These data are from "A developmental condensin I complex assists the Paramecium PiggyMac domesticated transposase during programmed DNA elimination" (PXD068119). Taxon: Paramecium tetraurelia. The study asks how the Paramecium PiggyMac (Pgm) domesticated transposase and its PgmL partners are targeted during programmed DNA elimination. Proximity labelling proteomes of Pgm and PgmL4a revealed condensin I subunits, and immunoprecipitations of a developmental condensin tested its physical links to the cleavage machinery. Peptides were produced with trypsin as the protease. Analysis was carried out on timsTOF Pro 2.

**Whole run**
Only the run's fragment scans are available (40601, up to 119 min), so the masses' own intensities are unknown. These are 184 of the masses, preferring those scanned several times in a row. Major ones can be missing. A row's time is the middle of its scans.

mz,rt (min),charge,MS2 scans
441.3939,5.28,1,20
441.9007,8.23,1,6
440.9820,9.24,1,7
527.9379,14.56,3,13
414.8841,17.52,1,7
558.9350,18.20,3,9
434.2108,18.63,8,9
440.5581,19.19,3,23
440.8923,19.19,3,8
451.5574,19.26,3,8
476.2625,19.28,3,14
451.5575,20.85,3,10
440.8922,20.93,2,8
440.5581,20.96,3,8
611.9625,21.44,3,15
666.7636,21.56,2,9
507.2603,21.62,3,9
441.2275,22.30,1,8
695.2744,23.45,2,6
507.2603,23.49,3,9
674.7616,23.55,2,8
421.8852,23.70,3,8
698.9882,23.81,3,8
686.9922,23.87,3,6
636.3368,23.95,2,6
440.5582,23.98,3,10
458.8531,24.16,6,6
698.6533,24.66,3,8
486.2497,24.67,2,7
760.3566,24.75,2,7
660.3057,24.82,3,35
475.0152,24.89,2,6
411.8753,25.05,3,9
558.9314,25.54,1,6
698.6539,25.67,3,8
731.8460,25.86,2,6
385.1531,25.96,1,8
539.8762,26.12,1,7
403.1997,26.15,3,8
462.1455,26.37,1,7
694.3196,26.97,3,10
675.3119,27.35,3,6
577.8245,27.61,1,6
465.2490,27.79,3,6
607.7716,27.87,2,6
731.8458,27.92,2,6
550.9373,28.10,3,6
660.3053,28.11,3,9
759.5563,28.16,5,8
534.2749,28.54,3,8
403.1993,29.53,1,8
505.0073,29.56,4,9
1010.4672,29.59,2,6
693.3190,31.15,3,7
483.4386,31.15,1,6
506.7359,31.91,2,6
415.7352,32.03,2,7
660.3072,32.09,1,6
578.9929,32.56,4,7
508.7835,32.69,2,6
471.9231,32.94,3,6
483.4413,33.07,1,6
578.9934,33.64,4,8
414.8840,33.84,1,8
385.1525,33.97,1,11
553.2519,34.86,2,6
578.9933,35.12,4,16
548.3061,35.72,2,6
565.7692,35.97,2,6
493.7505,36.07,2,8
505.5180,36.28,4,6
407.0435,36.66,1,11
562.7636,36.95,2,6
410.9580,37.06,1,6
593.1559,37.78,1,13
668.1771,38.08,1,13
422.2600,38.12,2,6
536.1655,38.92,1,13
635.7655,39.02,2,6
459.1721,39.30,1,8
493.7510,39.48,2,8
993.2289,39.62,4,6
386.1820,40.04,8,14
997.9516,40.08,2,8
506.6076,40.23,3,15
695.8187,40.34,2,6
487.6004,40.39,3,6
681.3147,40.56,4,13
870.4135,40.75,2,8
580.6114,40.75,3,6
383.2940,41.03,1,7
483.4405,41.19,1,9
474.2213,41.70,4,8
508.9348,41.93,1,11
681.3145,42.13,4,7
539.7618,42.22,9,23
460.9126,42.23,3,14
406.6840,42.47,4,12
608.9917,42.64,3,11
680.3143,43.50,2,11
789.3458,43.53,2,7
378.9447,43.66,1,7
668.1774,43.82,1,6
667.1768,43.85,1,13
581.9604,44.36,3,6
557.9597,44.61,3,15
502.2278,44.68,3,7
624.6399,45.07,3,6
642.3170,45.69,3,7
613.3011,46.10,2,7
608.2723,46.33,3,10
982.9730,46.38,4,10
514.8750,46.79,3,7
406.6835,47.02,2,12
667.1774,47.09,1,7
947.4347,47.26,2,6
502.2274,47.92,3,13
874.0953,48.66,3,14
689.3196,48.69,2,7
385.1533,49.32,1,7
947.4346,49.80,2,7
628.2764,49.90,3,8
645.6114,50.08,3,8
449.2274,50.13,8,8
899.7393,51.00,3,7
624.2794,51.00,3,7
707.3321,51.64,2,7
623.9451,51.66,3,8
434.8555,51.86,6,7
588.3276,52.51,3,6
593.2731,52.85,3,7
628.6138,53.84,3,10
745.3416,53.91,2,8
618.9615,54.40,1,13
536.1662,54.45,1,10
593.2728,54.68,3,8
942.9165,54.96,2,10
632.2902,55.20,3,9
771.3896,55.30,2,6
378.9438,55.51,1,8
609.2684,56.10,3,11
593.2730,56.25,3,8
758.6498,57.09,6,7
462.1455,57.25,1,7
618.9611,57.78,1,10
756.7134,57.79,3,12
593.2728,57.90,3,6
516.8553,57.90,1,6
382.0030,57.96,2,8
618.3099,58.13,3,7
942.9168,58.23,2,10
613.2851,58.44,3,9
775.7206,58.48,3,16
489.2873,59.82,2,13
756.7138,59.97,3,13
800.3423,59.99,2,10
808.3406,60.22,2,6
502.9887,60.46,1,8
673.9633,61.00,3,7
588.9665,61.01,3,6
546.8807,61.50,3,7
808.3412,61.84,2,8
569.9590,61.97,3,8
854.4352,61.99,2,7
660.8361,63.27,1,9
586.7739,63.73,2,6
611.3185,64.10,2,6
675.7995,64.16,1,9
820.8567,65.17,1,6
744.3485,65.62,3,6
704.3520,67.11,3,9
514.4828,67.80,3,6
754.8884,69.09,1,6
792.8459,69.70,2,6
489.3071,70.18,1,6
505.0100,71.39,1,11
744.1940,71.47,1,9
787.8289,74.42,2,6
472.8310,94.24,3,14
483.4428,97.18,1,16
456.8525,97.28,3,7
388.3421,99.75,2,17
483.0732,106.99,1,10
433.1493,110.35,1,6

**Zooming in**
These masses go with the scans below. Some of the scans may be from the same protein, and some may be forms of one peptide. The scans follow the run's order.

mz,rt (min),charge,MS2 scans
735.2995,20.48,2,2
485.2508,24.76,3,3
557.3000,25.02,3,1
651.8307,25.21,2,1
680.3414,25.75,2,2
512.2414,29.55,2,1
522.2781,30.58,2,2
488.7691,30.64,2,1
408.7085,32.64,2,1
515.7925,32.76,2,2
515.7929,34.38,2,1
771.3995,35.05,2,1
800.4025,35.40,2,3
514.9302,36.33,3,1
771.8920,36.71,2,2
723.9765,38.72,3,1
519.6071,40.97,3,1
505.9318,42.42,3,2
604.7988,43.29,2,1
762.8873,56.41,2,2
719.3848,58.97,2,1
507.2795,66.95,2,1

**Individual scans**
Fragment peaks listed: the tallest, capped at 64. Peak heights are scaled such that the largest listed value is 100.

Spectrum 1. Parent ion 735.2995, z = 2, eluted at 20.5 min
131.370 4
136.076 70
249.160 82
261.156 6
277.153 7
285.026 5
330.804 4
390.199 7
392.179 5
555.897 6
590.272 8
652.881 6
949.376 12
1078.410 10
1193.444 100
What each peak is: 1193.444 y11 | 249.160 a2 | 136.076 imm(Y) | 949.376 y9 | 1078.410 y10 | 590.272 y6 | 277.153 b2 | 390.199 y4 | 261.156 y3 | 392.179 b3
Proposed peptide: YIDEDDEAEEGGK
Confidence in the match: 0.99
Source protein: CS domain-containing protein (GSPATT00005197001, A0BPI1)

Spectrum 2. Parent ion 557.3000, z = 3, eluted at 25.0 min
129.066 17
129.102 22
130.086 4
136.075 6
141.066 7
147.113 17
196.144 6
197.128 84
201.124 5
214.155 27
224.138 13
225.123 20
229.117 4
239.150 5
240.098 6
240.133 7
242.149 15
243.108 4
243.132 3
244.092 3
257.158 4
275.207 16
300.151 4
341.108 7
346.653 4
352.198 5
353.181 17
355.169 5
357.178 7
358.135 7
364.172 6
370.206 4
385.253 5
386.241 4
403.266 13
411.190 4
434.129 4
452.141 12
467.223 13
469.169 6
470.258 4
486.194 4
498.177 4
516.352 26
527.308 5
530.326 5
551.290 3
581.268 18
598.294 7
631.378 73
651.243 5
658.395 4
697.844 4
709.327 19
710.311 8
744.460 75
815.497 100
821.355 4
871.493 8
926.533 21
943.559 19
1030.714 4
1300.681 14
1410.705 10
What each peak is: 815.497 y7 | 744.460 y6 | 631.378 y5 | 214.155 a2 | 516.352 y4 | 129.102 y1-18 | 926.533 y8-17 | 225.123 b2-17 | 709.327 b6-18 | 943.559 y8 | 581.268 b5-18 | 353.181 b3-17 | 147.113 y1 | 275.207 y2 | 242.149 b2 | 1300.681 y11 | 467.223 b4-18 | 224.138 b2-18 | 403.266 y3 | 710.311 b6-17 | 357.178 internal LQD | 358.135 internal QDN | 352.198 b3-18 | 385.253 y3-18 | 527.308 y9-18(2+) | 201.124 internal LD-28 | 229.117 internal LD | 243.108 internal NQ | 386.241 y3-17 | 486.194 internal QDNQ | 130.086 y1-17 | 470.258 internal LDLQ | 257.158 internal QK | 370.206 b3 | 244.092 internal QD | 551.290 p-18(3+)
Proposed peptide: QLQDNQQALDLQKK
Confidence in the match: 0.99
Source protein: Trichocyst matrix protein (GSPATT00007520001, A0CH13)

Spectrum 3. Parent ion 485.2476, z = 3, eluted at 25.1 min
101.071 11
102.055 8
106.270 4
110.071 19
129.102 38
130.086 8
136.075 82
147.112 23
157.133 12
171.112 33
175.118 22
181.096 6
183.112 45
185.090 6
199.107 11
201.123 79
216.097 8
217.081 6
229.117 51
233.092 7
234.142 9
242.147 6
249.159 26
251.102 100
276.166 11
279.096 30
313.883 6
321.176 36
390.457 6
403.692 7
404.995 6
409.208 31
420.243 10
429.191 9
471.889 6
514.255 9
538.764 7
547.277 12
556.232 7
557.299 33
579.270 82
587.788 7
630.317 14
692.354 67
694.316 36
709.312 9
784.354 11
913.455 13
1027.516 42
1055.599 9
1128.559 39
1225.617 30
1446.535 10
What each peak is: 201.123 a2 | 229.117 b2 | 1027.516 y9 | 1128.559 y10 | 129.102 y1-18 | 321.176 y3 | 557.299 y5 | 409.208 b4-18 | 1225.617 y11 | 147.112 y1 | 110.071 imm(H) | 784.354 b7 | 420.243 y4 | 514.255 y9(2+) | 234.142 y2 | 102.055 imm(E) | 130.086 y1-17 | 556.232 internal PTNNE
Proposed peptide: LDPTNNELHVSSK
Confidence in the match: 0.99
Source protein: a variant or close relative of DNA/RNA-binding protein Alba-like domain-containing protein (GSPATT00006317001, A0C4V1)

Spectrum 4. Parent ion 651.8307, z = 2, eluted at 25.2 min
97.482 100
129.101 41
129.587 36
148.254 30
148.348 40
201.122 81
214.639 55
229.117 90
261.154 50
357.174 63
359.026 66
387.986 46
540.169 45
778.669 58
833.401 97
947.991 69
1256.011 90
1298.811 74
What each peak is: 833.401 y7 | 229.117 b2 | 201.122 a2 | 357.174 b3 | 261.154 y2 | 129.101 y1-18
Proposed peptide: VEQLTQDVENK
Confidence in the match: 0.90
Source protein: Trichocyst matrix protein (GSPATT00007520001, A0CH13)

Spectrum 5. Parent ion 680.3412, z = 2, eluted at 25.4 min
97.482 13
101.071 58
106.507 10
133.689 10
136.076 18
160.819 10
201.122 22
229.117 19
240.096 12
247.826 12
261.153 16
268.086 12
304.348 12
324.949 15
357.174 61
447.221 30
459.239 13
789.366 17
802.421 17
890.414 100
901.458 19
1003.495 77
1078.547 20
Relative to scan 4, this peptide measures about 57.02 Da heavier. Shared peaks include that scan's b2, b3 and y2. Shifted by that mass: scan 4's y7 to 890.414.
What each peak is: 890.414 y7 | 1003.495 y8 | 357.174 b3 | 101.071 imm(Q) | 447.221 y3 | 201.122 a2 | 229.117 b2 | 789.366 y6 | 261.153 y2
Proposed peptide: VEQLTQDVE(+57.02)NK
Confidence in the match: 0.60
Competing matches: VEQLTQD(+57.02)VENK (confidence 0.15)
Same sequence; the site is what is uncertain.
Source protein: Trichocyst matrix protein (GSPATT00007520001, A0CH13), if the peptide is right

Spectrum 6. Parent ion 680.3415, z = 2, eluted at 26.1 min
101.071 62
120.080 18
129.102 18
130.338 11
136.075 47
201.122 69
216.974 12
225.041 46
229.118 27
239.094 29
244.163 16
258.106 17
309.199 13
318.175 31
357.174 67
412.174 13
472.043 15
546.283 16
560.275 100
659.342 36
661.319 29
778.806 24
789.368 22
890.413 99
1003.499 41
What each peak is: 890.413 y7 | 201.122 a2 | 357.174 b3 | 101.071 imm(Q) | 1003.499 y8 | 661.319 y5 | 229.118 b2 | 789.368 y6 | 129.102 y1-18 | 258.106 internal EQ | 546.283 y4
Proposed peptide: VEQLTQDVE(+57.02)NK
Confidence in the match: 0.45
Source protein: Trichocyst matrix protein (GSPATT00007520001, A0CH13), if the peptide is right

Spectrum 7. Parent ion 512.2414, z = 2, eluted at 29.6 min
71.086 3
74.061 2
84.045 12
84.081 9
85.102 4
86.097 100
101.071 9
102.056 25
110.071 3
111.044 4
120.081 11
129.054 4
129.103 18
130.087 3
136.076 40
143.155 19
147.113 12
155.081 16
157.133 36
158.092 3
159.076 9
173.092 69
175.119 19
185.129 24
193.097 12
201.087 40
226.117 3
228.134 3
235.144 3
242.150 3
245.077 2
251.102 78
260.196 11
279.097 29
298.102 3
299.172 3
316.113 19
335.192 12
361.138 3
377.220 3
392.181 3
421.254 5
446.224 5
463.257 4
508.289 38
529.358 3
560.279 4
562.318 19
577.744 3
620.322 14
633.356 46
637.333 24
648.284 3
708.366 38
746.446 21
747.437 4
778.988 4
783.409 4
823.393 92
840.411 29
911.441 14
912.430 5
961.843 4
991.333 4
What each peak is: 823.393 y7 | 173.092 a2 | 201.087 b2 | 708.366 y6 | 508.289 y4 | 102.056 imm(E) | 637.333 y5 | 175.119 y1 | 316.113 b3 | 84.045 imm(E-18) | 120.081 imm(F) | 421.254 y3 | 158.092 y1-17 | 298.102 b3-18
Proposed peptide: AEDAESFVR
Confidence in the match: 0.99
Source protein: a variant or close relative of Trichocyst matrix protein (GSPATT00007520001, A0CH13)

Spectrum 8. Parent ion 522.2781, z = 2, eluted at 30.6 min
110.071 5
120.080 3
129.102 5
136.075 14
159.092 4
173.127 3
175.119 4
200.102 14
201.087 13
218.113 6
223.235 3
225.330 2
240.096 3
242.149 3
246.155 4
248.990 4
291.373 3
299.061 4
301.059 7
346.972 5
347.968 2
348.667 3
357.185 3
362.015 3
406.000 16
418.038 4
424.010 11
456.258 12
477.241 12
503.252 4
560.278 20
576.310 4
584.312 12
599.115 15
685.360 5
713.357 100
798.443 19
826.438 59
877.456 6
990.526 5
What each peak is: 713.357 b6 | 826.438 b7 | 798.443 a7 | 200.102 y2-18 | 201.087 y2-17 | 584.312 b5 | 456.258 b4 | 218.113 y2 | 685.360 a6 | 348.667 b6-17(2+) | 357.185 b6(2+) | 242.149 internal LQ
Proposed peptide: ARIDQELQA
Confidence in the match: 0.98
Source protein: DNA/RNA-binding protein Alba-like domain-containing protein (GSPATT00006317001, A0C4V1)

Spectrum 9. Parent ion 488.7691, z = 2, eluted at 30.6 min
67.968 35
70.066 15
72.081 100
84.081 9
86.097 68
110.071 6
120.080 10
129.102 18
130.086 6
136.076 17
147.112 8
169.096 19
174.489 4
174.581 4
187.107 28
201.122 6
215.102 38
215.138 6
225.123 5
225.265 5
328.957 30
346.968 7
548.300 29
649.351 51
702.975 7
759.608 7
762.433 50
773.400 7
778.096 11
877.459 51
What each peak is: 72.081 imm(V) | 86.097 imm(L/I) | 649.351 y6 | 877.459 y8 | 762.433 y7 | 215.102 b2 | 548.300 y5 | 187.107 a2 | 129.102 y1-18 | 84.081 imm(K-17) | 147.112 y1 | 215.138 internal LT | 130.086 y1-17 | 201.122 internal SL
Proposed peptide: VDLTSNSLK
Confidence in the match: 0.99
Source protein: a variant or close relative of CS domain-containing protein (GSPATT00005197001, A0BPI1)

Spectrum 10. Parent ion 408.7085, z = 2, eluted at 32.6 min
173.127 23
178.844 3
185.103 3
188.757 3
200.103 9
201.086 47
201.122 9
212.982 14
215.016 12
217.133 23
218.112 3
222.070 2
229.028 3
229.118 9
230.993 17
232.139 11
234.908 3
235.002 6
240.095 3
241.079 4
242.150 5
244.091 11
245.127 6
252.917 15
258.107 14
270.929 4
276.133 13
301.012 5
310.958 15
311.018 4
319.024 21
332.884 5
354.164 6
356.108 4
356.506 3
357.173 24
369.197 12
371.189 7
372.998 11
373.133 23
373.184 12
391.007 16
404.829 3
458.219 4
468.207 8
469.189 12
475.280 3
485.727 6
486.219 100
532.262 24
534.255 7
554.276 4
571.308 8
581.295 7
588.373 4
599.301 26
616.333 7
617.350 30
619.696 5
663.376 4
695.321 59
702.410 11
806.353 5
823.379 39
Against scan 8, the neutral mass is about 227.14 Da lighter. Shared peaks include that scan's y2. Moved by the same mass: scan 8's b4 to 229.118 (b2 here), b5 to 357.173 (b3 here), b6 to 486.219 (b4 here), b7 to 599.301 (b5 here).
What each peak is: 486.219 b4 | 201.086 y2-17 | 599.301 b5 | 357.173 b3 | 373.133 internal DQE | 469.189 b4-17 | 201.122 a2 | 200.103 y2-18 | 229.118 b2 | 571.308 a5 | 468.207 b4-18 | 371.189 internal QEL | 581.295 b5-18 | 458.219 a4 | 218.112 y2
Proposed peptide: IDQELQA
Confidence in the match: 0.75
Source protein: DNA/RNA-binding protein Alba-like domain-containing protein (GSPATT00006317001, A0C4V1), if the peptide is right
Probable co-eluting peptide: GVPFQYYHGR (3+), giving 232.139 y2 | 369.197 y3 | 532.262 y4 | 695.321 y5 | 823.379 y6

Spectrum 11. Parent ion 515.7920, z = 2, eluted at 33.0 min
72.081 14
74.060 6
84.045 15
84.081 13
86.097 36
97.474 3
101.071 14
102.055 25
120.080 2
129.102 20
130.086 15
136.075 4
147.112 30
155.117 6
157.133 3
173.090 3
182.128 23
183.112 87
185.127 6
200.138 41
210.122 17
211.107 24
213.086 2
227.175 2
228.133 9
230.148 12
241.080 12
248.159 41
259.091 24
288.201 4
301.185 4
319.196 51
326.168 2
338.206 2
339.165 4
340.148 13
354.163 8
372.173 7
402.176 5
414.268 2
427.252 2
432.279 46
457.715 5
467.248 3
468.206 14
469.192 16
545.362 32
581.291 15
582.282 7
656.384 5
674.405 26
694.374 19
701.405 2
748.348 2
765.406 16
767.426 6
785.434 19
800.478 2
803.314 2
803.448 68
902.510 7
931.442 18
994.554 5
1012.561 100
What each peak is: 803.448 y7 | 319.196 y3 | 432.279 y4 | 200.138 a2 | 248.159 y2 | 86.097 imm(L/I) | 545.362 y5 | 147.112 y1 | 674.405 y6 | 102.055 imm(E) | 259.091 internal EE | 211.107 b2-17 | 129.102 y1-18 | 785.434 y7-18 | 694.374 b6-18 | 210.122 b2-18 | 765.406 b7-18 | 469.192 b4-17 | 581.291 b5-18 | 130.086 y1-17 | 84.045 imm(E-18) | 101.071 a1 | 72.081 imm(V) | 468.206 b4-18 | 84.081 imm(K-17) | 340.148 b3-17 | 230.148 y2-18 | 241.080 internal EE-18 | 228.133 b2 | 354.163 internal EEI-18 | 902.510 y8 | 372.173 internal EEI | 74.060 imm(T) | 185.127 internal LA | 301.185 y3-18 | 339.165 b3-18 | 173.090 internal AT | 157.133 internal LA-28 | 414.268 y4-18 | 427.252 internal EILA | 227.175 internal IL
Proposed peptide: QVEEILATK
Confidence in the match: 0.99
Source protein: Trichocyst matrix protein (GSPATT00007520001, A0CH13)

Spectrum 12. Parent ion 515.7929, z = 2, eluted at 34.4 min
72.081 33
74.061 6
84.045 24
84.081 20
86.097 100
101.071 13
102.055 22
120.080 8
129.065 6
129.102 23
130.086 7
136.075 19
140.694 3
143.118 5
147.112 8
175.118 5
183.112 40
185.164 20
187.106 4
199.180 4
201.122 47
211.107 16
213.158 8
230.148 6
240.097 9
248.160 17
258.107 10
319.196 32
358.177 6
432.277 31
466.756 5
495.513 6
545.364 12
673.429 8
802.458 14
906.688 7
Same precursor as scan 11. Shared peaks include that scan's y1, y2, y3, y4 and y5.
What each peak is: 86.097 imm(L/I) | 72.081 imm(V) | 319.196 y3 | 432.277 y4 | 84.045 imm(E-18) | 129.102 y1-18 | 102.055 imm(E) | 84.081 imm(K-17) | 248.160 y2 | 211.107 b2-17 | 101.071 a1 | 545.364 y5 | 147.112 y1 | 130.086 y1-17 | 74.061 imm(T) | 230.148 y2-18
Proposed peptide: QVEEILATK
Confidence in the match: 0.99
Source protein: Trichocyst matrix protein (GSPATT00007520001, A0CH13)

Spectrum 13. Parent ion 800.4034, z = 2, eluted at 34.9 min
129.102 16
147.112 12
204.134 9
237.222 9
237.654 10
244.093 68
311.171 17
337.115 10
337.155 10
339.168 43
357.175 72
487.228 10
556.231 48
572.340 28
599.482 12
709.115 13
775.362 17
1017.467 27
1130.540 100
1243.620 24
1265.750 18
What each peak is: 1130.540 y9 | 357.175 b3 | 244.093 b2 | 339.168 b3-18 | 1017.467 y8 | 1243.620 y10 | 775.362 y6 | 129.102 y1-18 | 147.112 y1
Proposed peptide: ENLILNQQEAD(+57.02)QK
Confidence in the match: 0.35
Competing matches: ENLILNQQE(+57.02)ADQK (confidence 0.35)
Same sequence; the site is what is uncertain.
Source protein: Trichocyst matrix protein (GSPATT00007520001, A0CH13), if the peptide is right

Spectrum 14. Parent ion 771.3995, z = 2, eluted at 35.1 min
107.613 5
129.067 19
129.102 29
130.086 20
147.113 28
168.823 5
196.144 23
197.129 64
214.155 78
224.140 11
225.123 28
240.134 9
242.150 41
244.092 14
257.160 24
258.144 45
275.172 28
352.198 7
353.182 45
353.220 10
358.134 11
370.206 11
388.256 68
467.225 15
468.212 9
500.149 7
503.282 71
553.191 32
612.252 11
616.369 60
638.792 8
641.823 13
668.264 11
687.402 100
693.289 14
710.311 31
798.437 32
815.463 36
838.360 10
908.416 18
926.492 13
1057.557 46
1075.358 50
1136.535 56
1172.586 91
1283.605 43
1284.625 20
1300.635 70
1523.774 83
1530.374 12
Compared with scan 2, this peptide measures about 128.09 Da lighter. Shared peaks include scan 2's b2, b3 and y1. Moved by the same mass: that scan's y3 to 275.172 (y2 here), y4 to 388.256 (y3 here), y5 to 503.282 (y4 here), y6 to 616.369 (y5 here), y7 to 687.402 (y6 here).
What each peak is: 687.402 y6 | 1172.586 y10 | 214.155 a2 | 503.282 y4 | 1300.635 y11 | 388.256 y3 | 616.369 y5 | 1136.535 b10-18 | 1057.557 y9 | 258.144 y2-17 | 353.182 b3-17 | 1283.605 y11-17 | 242.150 b2 | 815.463 y7 | 798.437 y7-17 | 710.311 b6-17 | 129.102 y1-18 | 147.113 y1 | 275.172 y2 | 225.123 b2-17 | 257.160 y2-18 | 130.086 y1-17 | 908.416 b8-18 | 467.225 b4-18 | 244.092 internal QD | 641.823 y11-18(2+) | 926.492 y8-17 | 224.140 b2-18 | 358.134 internal QDN | 370.206 b3 | 838.360 b7-17 | 468.212 b4-17 | 352.198 b3-18
Proposed peptide: QLQDNQQALDLQK
Confidence in the match: 0.99
Source protein: Trichocyst matrix protein (GSPATT00007520001, A0CH13)

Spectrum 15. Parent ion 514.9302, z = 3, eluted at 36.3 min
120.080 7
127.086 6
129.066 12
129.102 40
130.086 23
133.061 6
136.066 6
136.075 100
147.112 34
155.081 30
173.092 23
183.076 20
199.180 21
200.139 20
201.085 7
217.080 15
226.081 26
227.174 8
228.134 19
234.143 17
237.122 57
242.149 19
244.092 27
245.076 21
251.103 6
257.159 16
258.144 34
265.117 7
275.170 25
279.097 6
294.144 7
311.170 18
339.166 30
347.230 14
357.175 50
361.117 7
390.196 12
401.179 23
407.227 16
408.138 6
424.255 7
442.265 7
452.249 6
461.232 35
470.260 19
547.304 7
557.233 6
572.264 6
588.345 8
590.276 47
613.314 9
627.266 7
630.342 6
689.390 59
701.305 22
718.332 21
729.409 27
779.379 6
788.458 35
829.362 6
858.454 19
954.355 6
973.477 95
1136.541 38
What each peak is: 357.175 b3 | 590.276 y5 | 129.102 y1-18 | 461.232 y4 | 258.144 y2-17 | 147.112 y1 | 339.166 b3-18 | 244.092 b2 | 226.081 b2-18 | 275.170 y2 | 130.086 y1-17 | 701.305 y6-17 | 718.332 y6 | 470.260 b4 | 257.159 y2-18 | 390.196 y3 | 442.265 a4 | 452.249 b4-18 | 829.362 y7-17 | 572.264 y5-18
Proposed peptide: ENLILNQQEADQK
Confidence in the match: 0.99
Source protein: Trichocyst matrix protein (GSPATT00007520001, A0CH13)

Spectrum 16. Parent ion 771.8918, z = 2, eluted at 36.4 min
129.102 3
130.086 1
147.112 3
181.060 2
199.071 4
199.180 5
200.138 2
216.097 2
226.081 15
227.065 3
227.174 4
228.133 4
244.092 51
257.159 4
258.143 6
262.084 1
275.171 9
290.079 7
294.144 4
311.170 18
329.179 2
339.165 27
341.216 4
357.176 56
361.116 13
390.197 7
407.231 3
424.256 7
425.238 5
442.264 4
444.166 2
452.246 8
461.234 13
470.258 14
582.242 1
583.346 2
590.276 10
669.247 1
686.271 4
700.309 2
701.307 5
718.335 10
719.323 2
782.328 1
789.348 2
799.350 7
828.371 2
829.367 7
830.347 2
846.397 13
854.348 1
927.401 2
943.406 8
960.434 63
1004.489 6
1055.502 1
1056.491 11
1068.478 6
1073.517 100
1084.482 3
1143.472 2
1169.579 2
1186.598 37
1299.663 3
Same neutral mass as scan 15, at another charge and at about the same time. Recurring here: scan 15's b3, b4, y1, y2, y3, y4, y5 and y6.
What each peak is: 1073.517 y9 | 960.434 y8 | 357.176 b3 | 244.092 b2 | 1186.598 y10 | 339.165 b3-18 | 226.081 b2-18 | 470.258 b4 | 461.234 y4 | 846.397 y7 | 1056.491 y9-17 | 590.276 y5 | 718.335 y6 | 275.171 y2 | 943.406 y8-17 | 452.246 b4-18 | 829.367 y7-17 | 390.197 y3 | 258.143 y2-17 | 199.180 internal LI-28 | 701.307 y6-17 | 442.264 a4 | 257.159 y2-18 | 341.216 internal NLI | 228.133 internal NL | 227.174 internal LI | 147.112 y1 | 129.102 y1-18 | 227.065 b2-17 | 1169.579 y10-17 | 583.346 b5 | 216.097 a2 | 329.179 a3 | 200.138 internal NL-28 | 1055.502 y9-18 | 130.086 y1-17
Proposed peptide: ENLILNQQEADQK
Confidence in the match: 0.99
Source protein: Trichocyst matrix protein (GSPATT00007520001, A0CH13)

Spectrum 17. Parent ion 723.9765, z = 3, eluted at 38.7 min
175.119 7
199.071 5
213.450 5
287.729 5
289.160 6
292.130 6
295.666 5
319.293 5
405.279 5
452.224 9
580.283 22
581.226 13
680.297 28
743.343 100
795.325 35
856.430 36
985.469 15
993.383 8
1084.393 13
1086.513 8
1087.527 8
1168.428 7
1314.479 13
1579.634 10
What each peak is: 743.343 y5 | 856.430 y6 | 795.325 b7 | 680.297 b6 | 580.283 y4 | 985.469 y7 | 581.226 b5 | 1314.479 b11 | 1084.393 b9 | 452.224 y3 | 1086.513 y8 | 1168.428 b10-17 | 175.119 y1 | 292.130 internal YQ | 289.160 y2
Proposed peptide: HAQDEVDC(+57.02)ETEIYQYNR
Confidence in the match: 0.99
Source protein: Trichocyst matrix protein (GSPATT00007520001, A0CH13)

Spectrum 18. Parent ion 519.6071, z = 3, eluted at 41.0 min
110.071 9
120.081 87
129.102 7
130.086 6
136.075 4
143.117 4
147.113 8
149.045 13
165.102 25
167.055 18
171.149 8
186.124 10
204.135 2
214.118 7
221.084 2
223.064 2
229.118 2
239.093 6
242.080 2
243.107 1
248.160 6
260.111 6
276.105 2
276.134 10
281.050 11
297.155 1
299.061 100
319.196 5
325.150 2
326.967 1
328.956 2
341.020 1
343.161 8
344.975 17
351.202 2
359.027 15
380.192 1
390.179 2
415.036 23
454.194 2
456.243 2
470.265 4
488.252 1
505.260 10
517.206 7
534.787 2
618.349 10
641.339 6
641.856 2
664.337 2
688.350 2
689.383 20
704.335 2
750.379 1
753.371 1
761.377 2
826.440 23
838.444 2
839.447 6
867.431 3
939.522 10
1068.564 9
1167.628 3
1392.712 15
What each peak is: 120.081 imm(F) | 826.440 y8 | 689.383 y7 | 186.124 internal NV-28 | 505.260 y5 | 939.522 y9 | 276.134 b2 | 618.349 y6 | 1068.564 y10 | 110.071 imm(H) | 343.161 internal NVE | 147.113 y1 | 129.102 y1-18 | 214.118 internal NV | 641.339 y12(2+) | 248.160 y2 | 130.086 y1-17 | 319.196 y3 | 470.265 y9(2+) | 1167.628 y11 | 390.179 b3 | 534.787 y10(2+) | 229.118 internal VE | 456.243 internal NVEL | 325.150 internal NVE-18 | 243.107 internal QN | 380.192 internal ELH
Proposed peptide: FQNVELHALGEATK
Confidence in the match: 0.99
Source protein: DNA/RNA-binding protein Alba-like domain-containing protein (GSPATT00006317001, A0C4V1)

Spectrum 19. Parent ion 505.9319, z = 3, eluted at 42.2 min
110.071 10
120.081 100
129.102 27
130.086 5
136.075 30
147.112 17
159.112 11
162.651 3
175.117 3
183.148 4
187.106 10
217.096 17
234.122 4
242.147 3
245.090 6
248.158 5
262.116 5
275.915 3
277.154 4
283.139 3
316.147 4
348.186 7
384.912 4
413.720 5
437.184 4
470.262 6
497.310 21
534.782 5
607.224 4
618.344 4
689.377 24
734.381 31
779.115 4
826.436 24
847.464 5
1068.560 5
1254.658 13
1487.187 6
What each peak is: 120.081 imm(F) | 129.102 y1-18 | 689.377 y7 | 826.436 y8 | 147.112 y1 | 1254.658 y12 | 159.112 internal SV-28 | 110.071 imm(H) | 187.106 internal SV | 470.262 y9(2+) | 245.090 b2-17 | 248.158 y2 | 262.116 b2 | 130.086 y1-17 | 1068.560 y10 | 413.720 y8(2+) | 316.147 internal SVE | 618.344 y6 | 234.122 a2 | 242.147 internal ALG
Proposed peptide: FNSVELHALGEATK
Confidence in the match: 0.99
Source protein: a variant or close relative of DNA/RNA-binding protein Alba-like domain-containing protein (GSPATT00006317001, A0C4V1)

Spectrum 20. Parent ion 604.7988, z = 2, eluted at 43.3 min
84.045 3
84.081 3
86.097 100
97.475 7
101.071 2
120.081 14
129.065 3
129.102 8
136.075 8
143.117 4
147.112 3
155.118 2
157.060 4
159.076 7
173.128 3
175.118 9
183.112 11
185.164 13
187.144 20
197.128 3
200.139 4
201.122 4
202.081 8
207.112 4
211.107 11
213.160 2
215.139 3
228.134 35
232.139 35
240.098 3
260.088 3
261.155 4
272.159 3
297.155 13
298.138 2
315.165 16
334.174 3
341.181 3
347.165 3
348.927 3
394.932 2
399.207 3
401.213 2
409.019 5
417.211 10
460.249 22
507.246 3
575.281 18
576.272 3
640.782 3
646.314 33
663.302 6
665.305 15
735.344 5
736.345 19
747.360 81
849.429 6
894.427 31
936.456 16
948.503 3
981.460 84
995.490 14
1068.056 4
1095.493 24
What each peak is: 86.097 imm(L/I) | 981.460 y9 | 747.360 y7 | 232.139 y2 | 228.134 b2 | 646.314 y6 | 894.427 y8 | 1095.493 y10 | 460.249 y4 | 575.281 y5 | 315.165 b3 | 120.081 imm(F) | 297.155 b3-18 | 211.107 b2-17 | 175.118 y1 | 202.081 internal NS | 200.139 a2 | 347.165 y3 | 298.138 b3-17
Proposed peptide: INSFTADIDGR
Confidence in the match: 0.99
Source protein: DNA/RNA-binding protein Alba-like domain-containing protein (GSPATT00006317001, A0C4V1)

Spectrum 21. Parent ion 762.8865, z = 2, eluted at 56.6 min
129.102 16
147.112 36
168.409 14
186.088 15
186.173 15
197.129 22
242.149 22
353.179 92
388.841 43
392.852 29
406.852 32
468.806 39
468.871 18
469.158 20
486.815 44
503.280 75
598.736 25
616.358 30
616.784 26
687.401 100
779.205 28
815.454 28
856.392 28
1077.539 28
Compared with scan 14, this peptide measures about 17.03 Da lighter. Shared peaks include scan 14's y1, y4, y5, y6 and y7. Shifted by that mass: that scan's b3 to 353.179.
What each peak is: 687.401 y6 | 353.179 b3 | 503.280 y4 | 147.112 y1 | 616.358 y5 | 815.454 y7 | 197.129 a2 | 242.149 internal LQ | 129.102 y1-18
Proposed peptide: (-17.03)-QLQDNQQALDLQK
Confidence in the match: 0.99
Source protein: Trichocyst matrix protein (GSPATT00007520001, A0CH13)

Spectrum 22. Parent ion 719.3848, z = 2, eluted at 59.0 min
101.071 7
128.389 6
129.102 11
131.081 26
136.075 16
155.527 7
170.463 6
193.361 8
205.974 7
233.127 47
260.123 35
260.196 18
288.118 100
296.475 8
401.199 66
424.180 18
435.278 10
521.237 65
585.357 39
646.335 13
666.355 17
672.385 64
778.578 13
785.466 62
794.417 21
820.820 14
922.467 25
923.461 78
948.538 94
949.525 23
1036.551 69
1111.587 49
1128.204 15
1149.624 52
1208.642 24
What each peak is: 948.538 y8 | 672.385 y6 | 785.466 y7 | 1111.587 y9 | 585.357 y5 | 1208.642 y10 | 424.180 internal PYY | 260.196 y2 | 136.075 imm(Y) | 646.335 y11-18(2+) | 129.102 y1-18 | 101.071 a2
Proposed peptide: AGTPYYISPEVLK
Confidence in the match: 0.99
Source protein: Calcium-dependent protein kinase 1 (GSPATT00001207001, A0CW38)

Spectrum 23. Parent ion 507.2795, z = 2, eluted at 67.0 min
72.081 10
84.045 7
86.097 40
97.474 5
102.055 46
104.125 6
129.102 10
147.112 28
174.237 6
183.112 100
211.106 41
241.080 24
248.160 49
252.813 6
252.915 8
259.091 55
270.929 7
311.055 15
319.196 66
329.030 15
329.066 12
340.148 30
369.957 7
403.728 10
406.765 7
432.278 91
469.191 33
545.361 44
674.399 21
Compared with scan 11, this peptide measures about 17.03 Da lighter. Recurring here: that scan's y1, y2, y3, y4, y5 and y6. Shifted by that mass: that scan's b2 to 211.106.
What each peak is: 183.112 a2 | 432.278 y4 | 319.196 y3 | 259.091 internal EE | 248.160 y2 | 102.055 imm(E) | 545.361 y5 | 211.106 b2 | 86.097 imm(L/I) | 469.191 b4 | 340.148 b3 | 147.112 y1 | 241.080 internal EE-18 | 674.399 y6 | 129.102 y1-18 | 72.081 imm(V) | 84.045 a1
Proposed peptide: (-17.03)-QVEEILATK
Confidence in the match: 0.99
Source protein: Trichocyst matrix protein (GSPATT00007520001, A0CH13)

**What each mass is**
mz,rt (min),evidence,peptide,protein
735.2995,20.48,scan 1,YIDEDDEAEEGGK,CS domain-containing protein (A0BPI1)
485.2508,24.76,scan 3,LDPTNNELHVSSK,a variant or close relative of DNA/RNA-binding protein Alba-like domain-containing protein (A0C4V1)
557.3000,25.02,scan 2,QLQDNQQALDLQKK,Trichocyst matrix protein (A0CH13)
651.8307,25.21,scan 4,VEQLTQDVENK,Trichocyst matrix protein (A0CH13)
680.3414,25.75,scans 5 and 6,VEQLTQDVE(+57.02)NK (uncertain),"Trichocyst matrix protein (A0CH13), if the peptide is right"
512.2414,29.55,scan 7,AEDAESFVR,a variant or close relative of Trichocyst matrix protein (A0CH13)
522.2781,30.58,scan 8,ARIDQELQA,DNA/RNA-binding protein Alba-like domain-containing protein (A0C4V1)
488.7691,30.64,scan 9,VDLTSNSLK,a variant or close relative of CS domain-containing protein (A0BPI1)
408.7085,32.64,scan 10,IDQELQA (uncertain),"DNA/RNA-binding protein Alba-like domain-containing protein (A0C4V1), if the peptide is right"
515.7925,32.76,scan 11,QVEEILATK,Trichocyst matrix protein (A0CH13)
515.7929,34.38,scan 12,QVEEILATK,Trichocyst matrix protein (A0CH13)
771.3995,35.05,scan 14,QLQDNQQALDLQK,Trichocyst matrix protein (A0CH13)
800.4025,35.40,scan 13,ENLILNQQEAD(+57.02)QK (only a guess),"Trichocyst matrix protein (A0CH13), if the peptide is right"
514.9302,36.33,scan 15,ENLILNQQEADQK,Trichocyst matrix protein (A0CH13)
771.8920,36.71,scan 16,ENLILNQQEADQK,Trichocyst matrix protein (A0CH13)
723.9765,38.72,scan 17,HAQDEVDC(+57.02)ETEIYQYNR,Trichocyst matrix protein (A0CH13)
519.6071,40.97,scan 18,FQNVELHALGEATK,DNA/RNA-binding protein Alba-like domain-containing protein (A0C4V1)
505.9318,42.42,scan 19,FNSVELHALGEATK,a variant or close relative of DNA/RNA-binding protein Alba-like domain-containing protein (A0C4V1)
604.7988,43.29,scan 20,INSFTADIDGR,DNA/RNA-binding protein Alba-like domain-containing protein (A0C4V1)
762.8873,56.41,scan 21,(-17.03)-QLQDNQQALDLQK,Trichocyst matrix protein (A0CH13)
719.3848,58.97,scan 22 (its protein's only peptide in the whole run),AGTPYYISPEVLK,Calcium-dependent protein kinase 1 (A0CW38) (rests on one peptide)
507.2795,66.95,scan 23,(-17.03)-QVEEILATK,Trichocyst matrix protein (A0CH13)

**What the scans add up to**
- Scans 1 and 9: 2 peptides of CS domain-containing protein (GSPATT00005197001, A0BPI1) or of its close relatives.
- Scans 2, 4, 7, 11, 12, 14, 15, 16, 17, 21 and 23: 7 peptides of Trichocyst matrix protein (GSPATT00007520001, A0CH13) or of its close relatives. Scans 5, 6 and 13 may belong here too.
- Scans 3, 8, 18, 19 and 20: 5 peptides of DNA/RNA-binding protein Alba-like domain-containing protein (GSPATT00006317001, A0C4V1) or of its close relatives. Scan 10 may belong here too.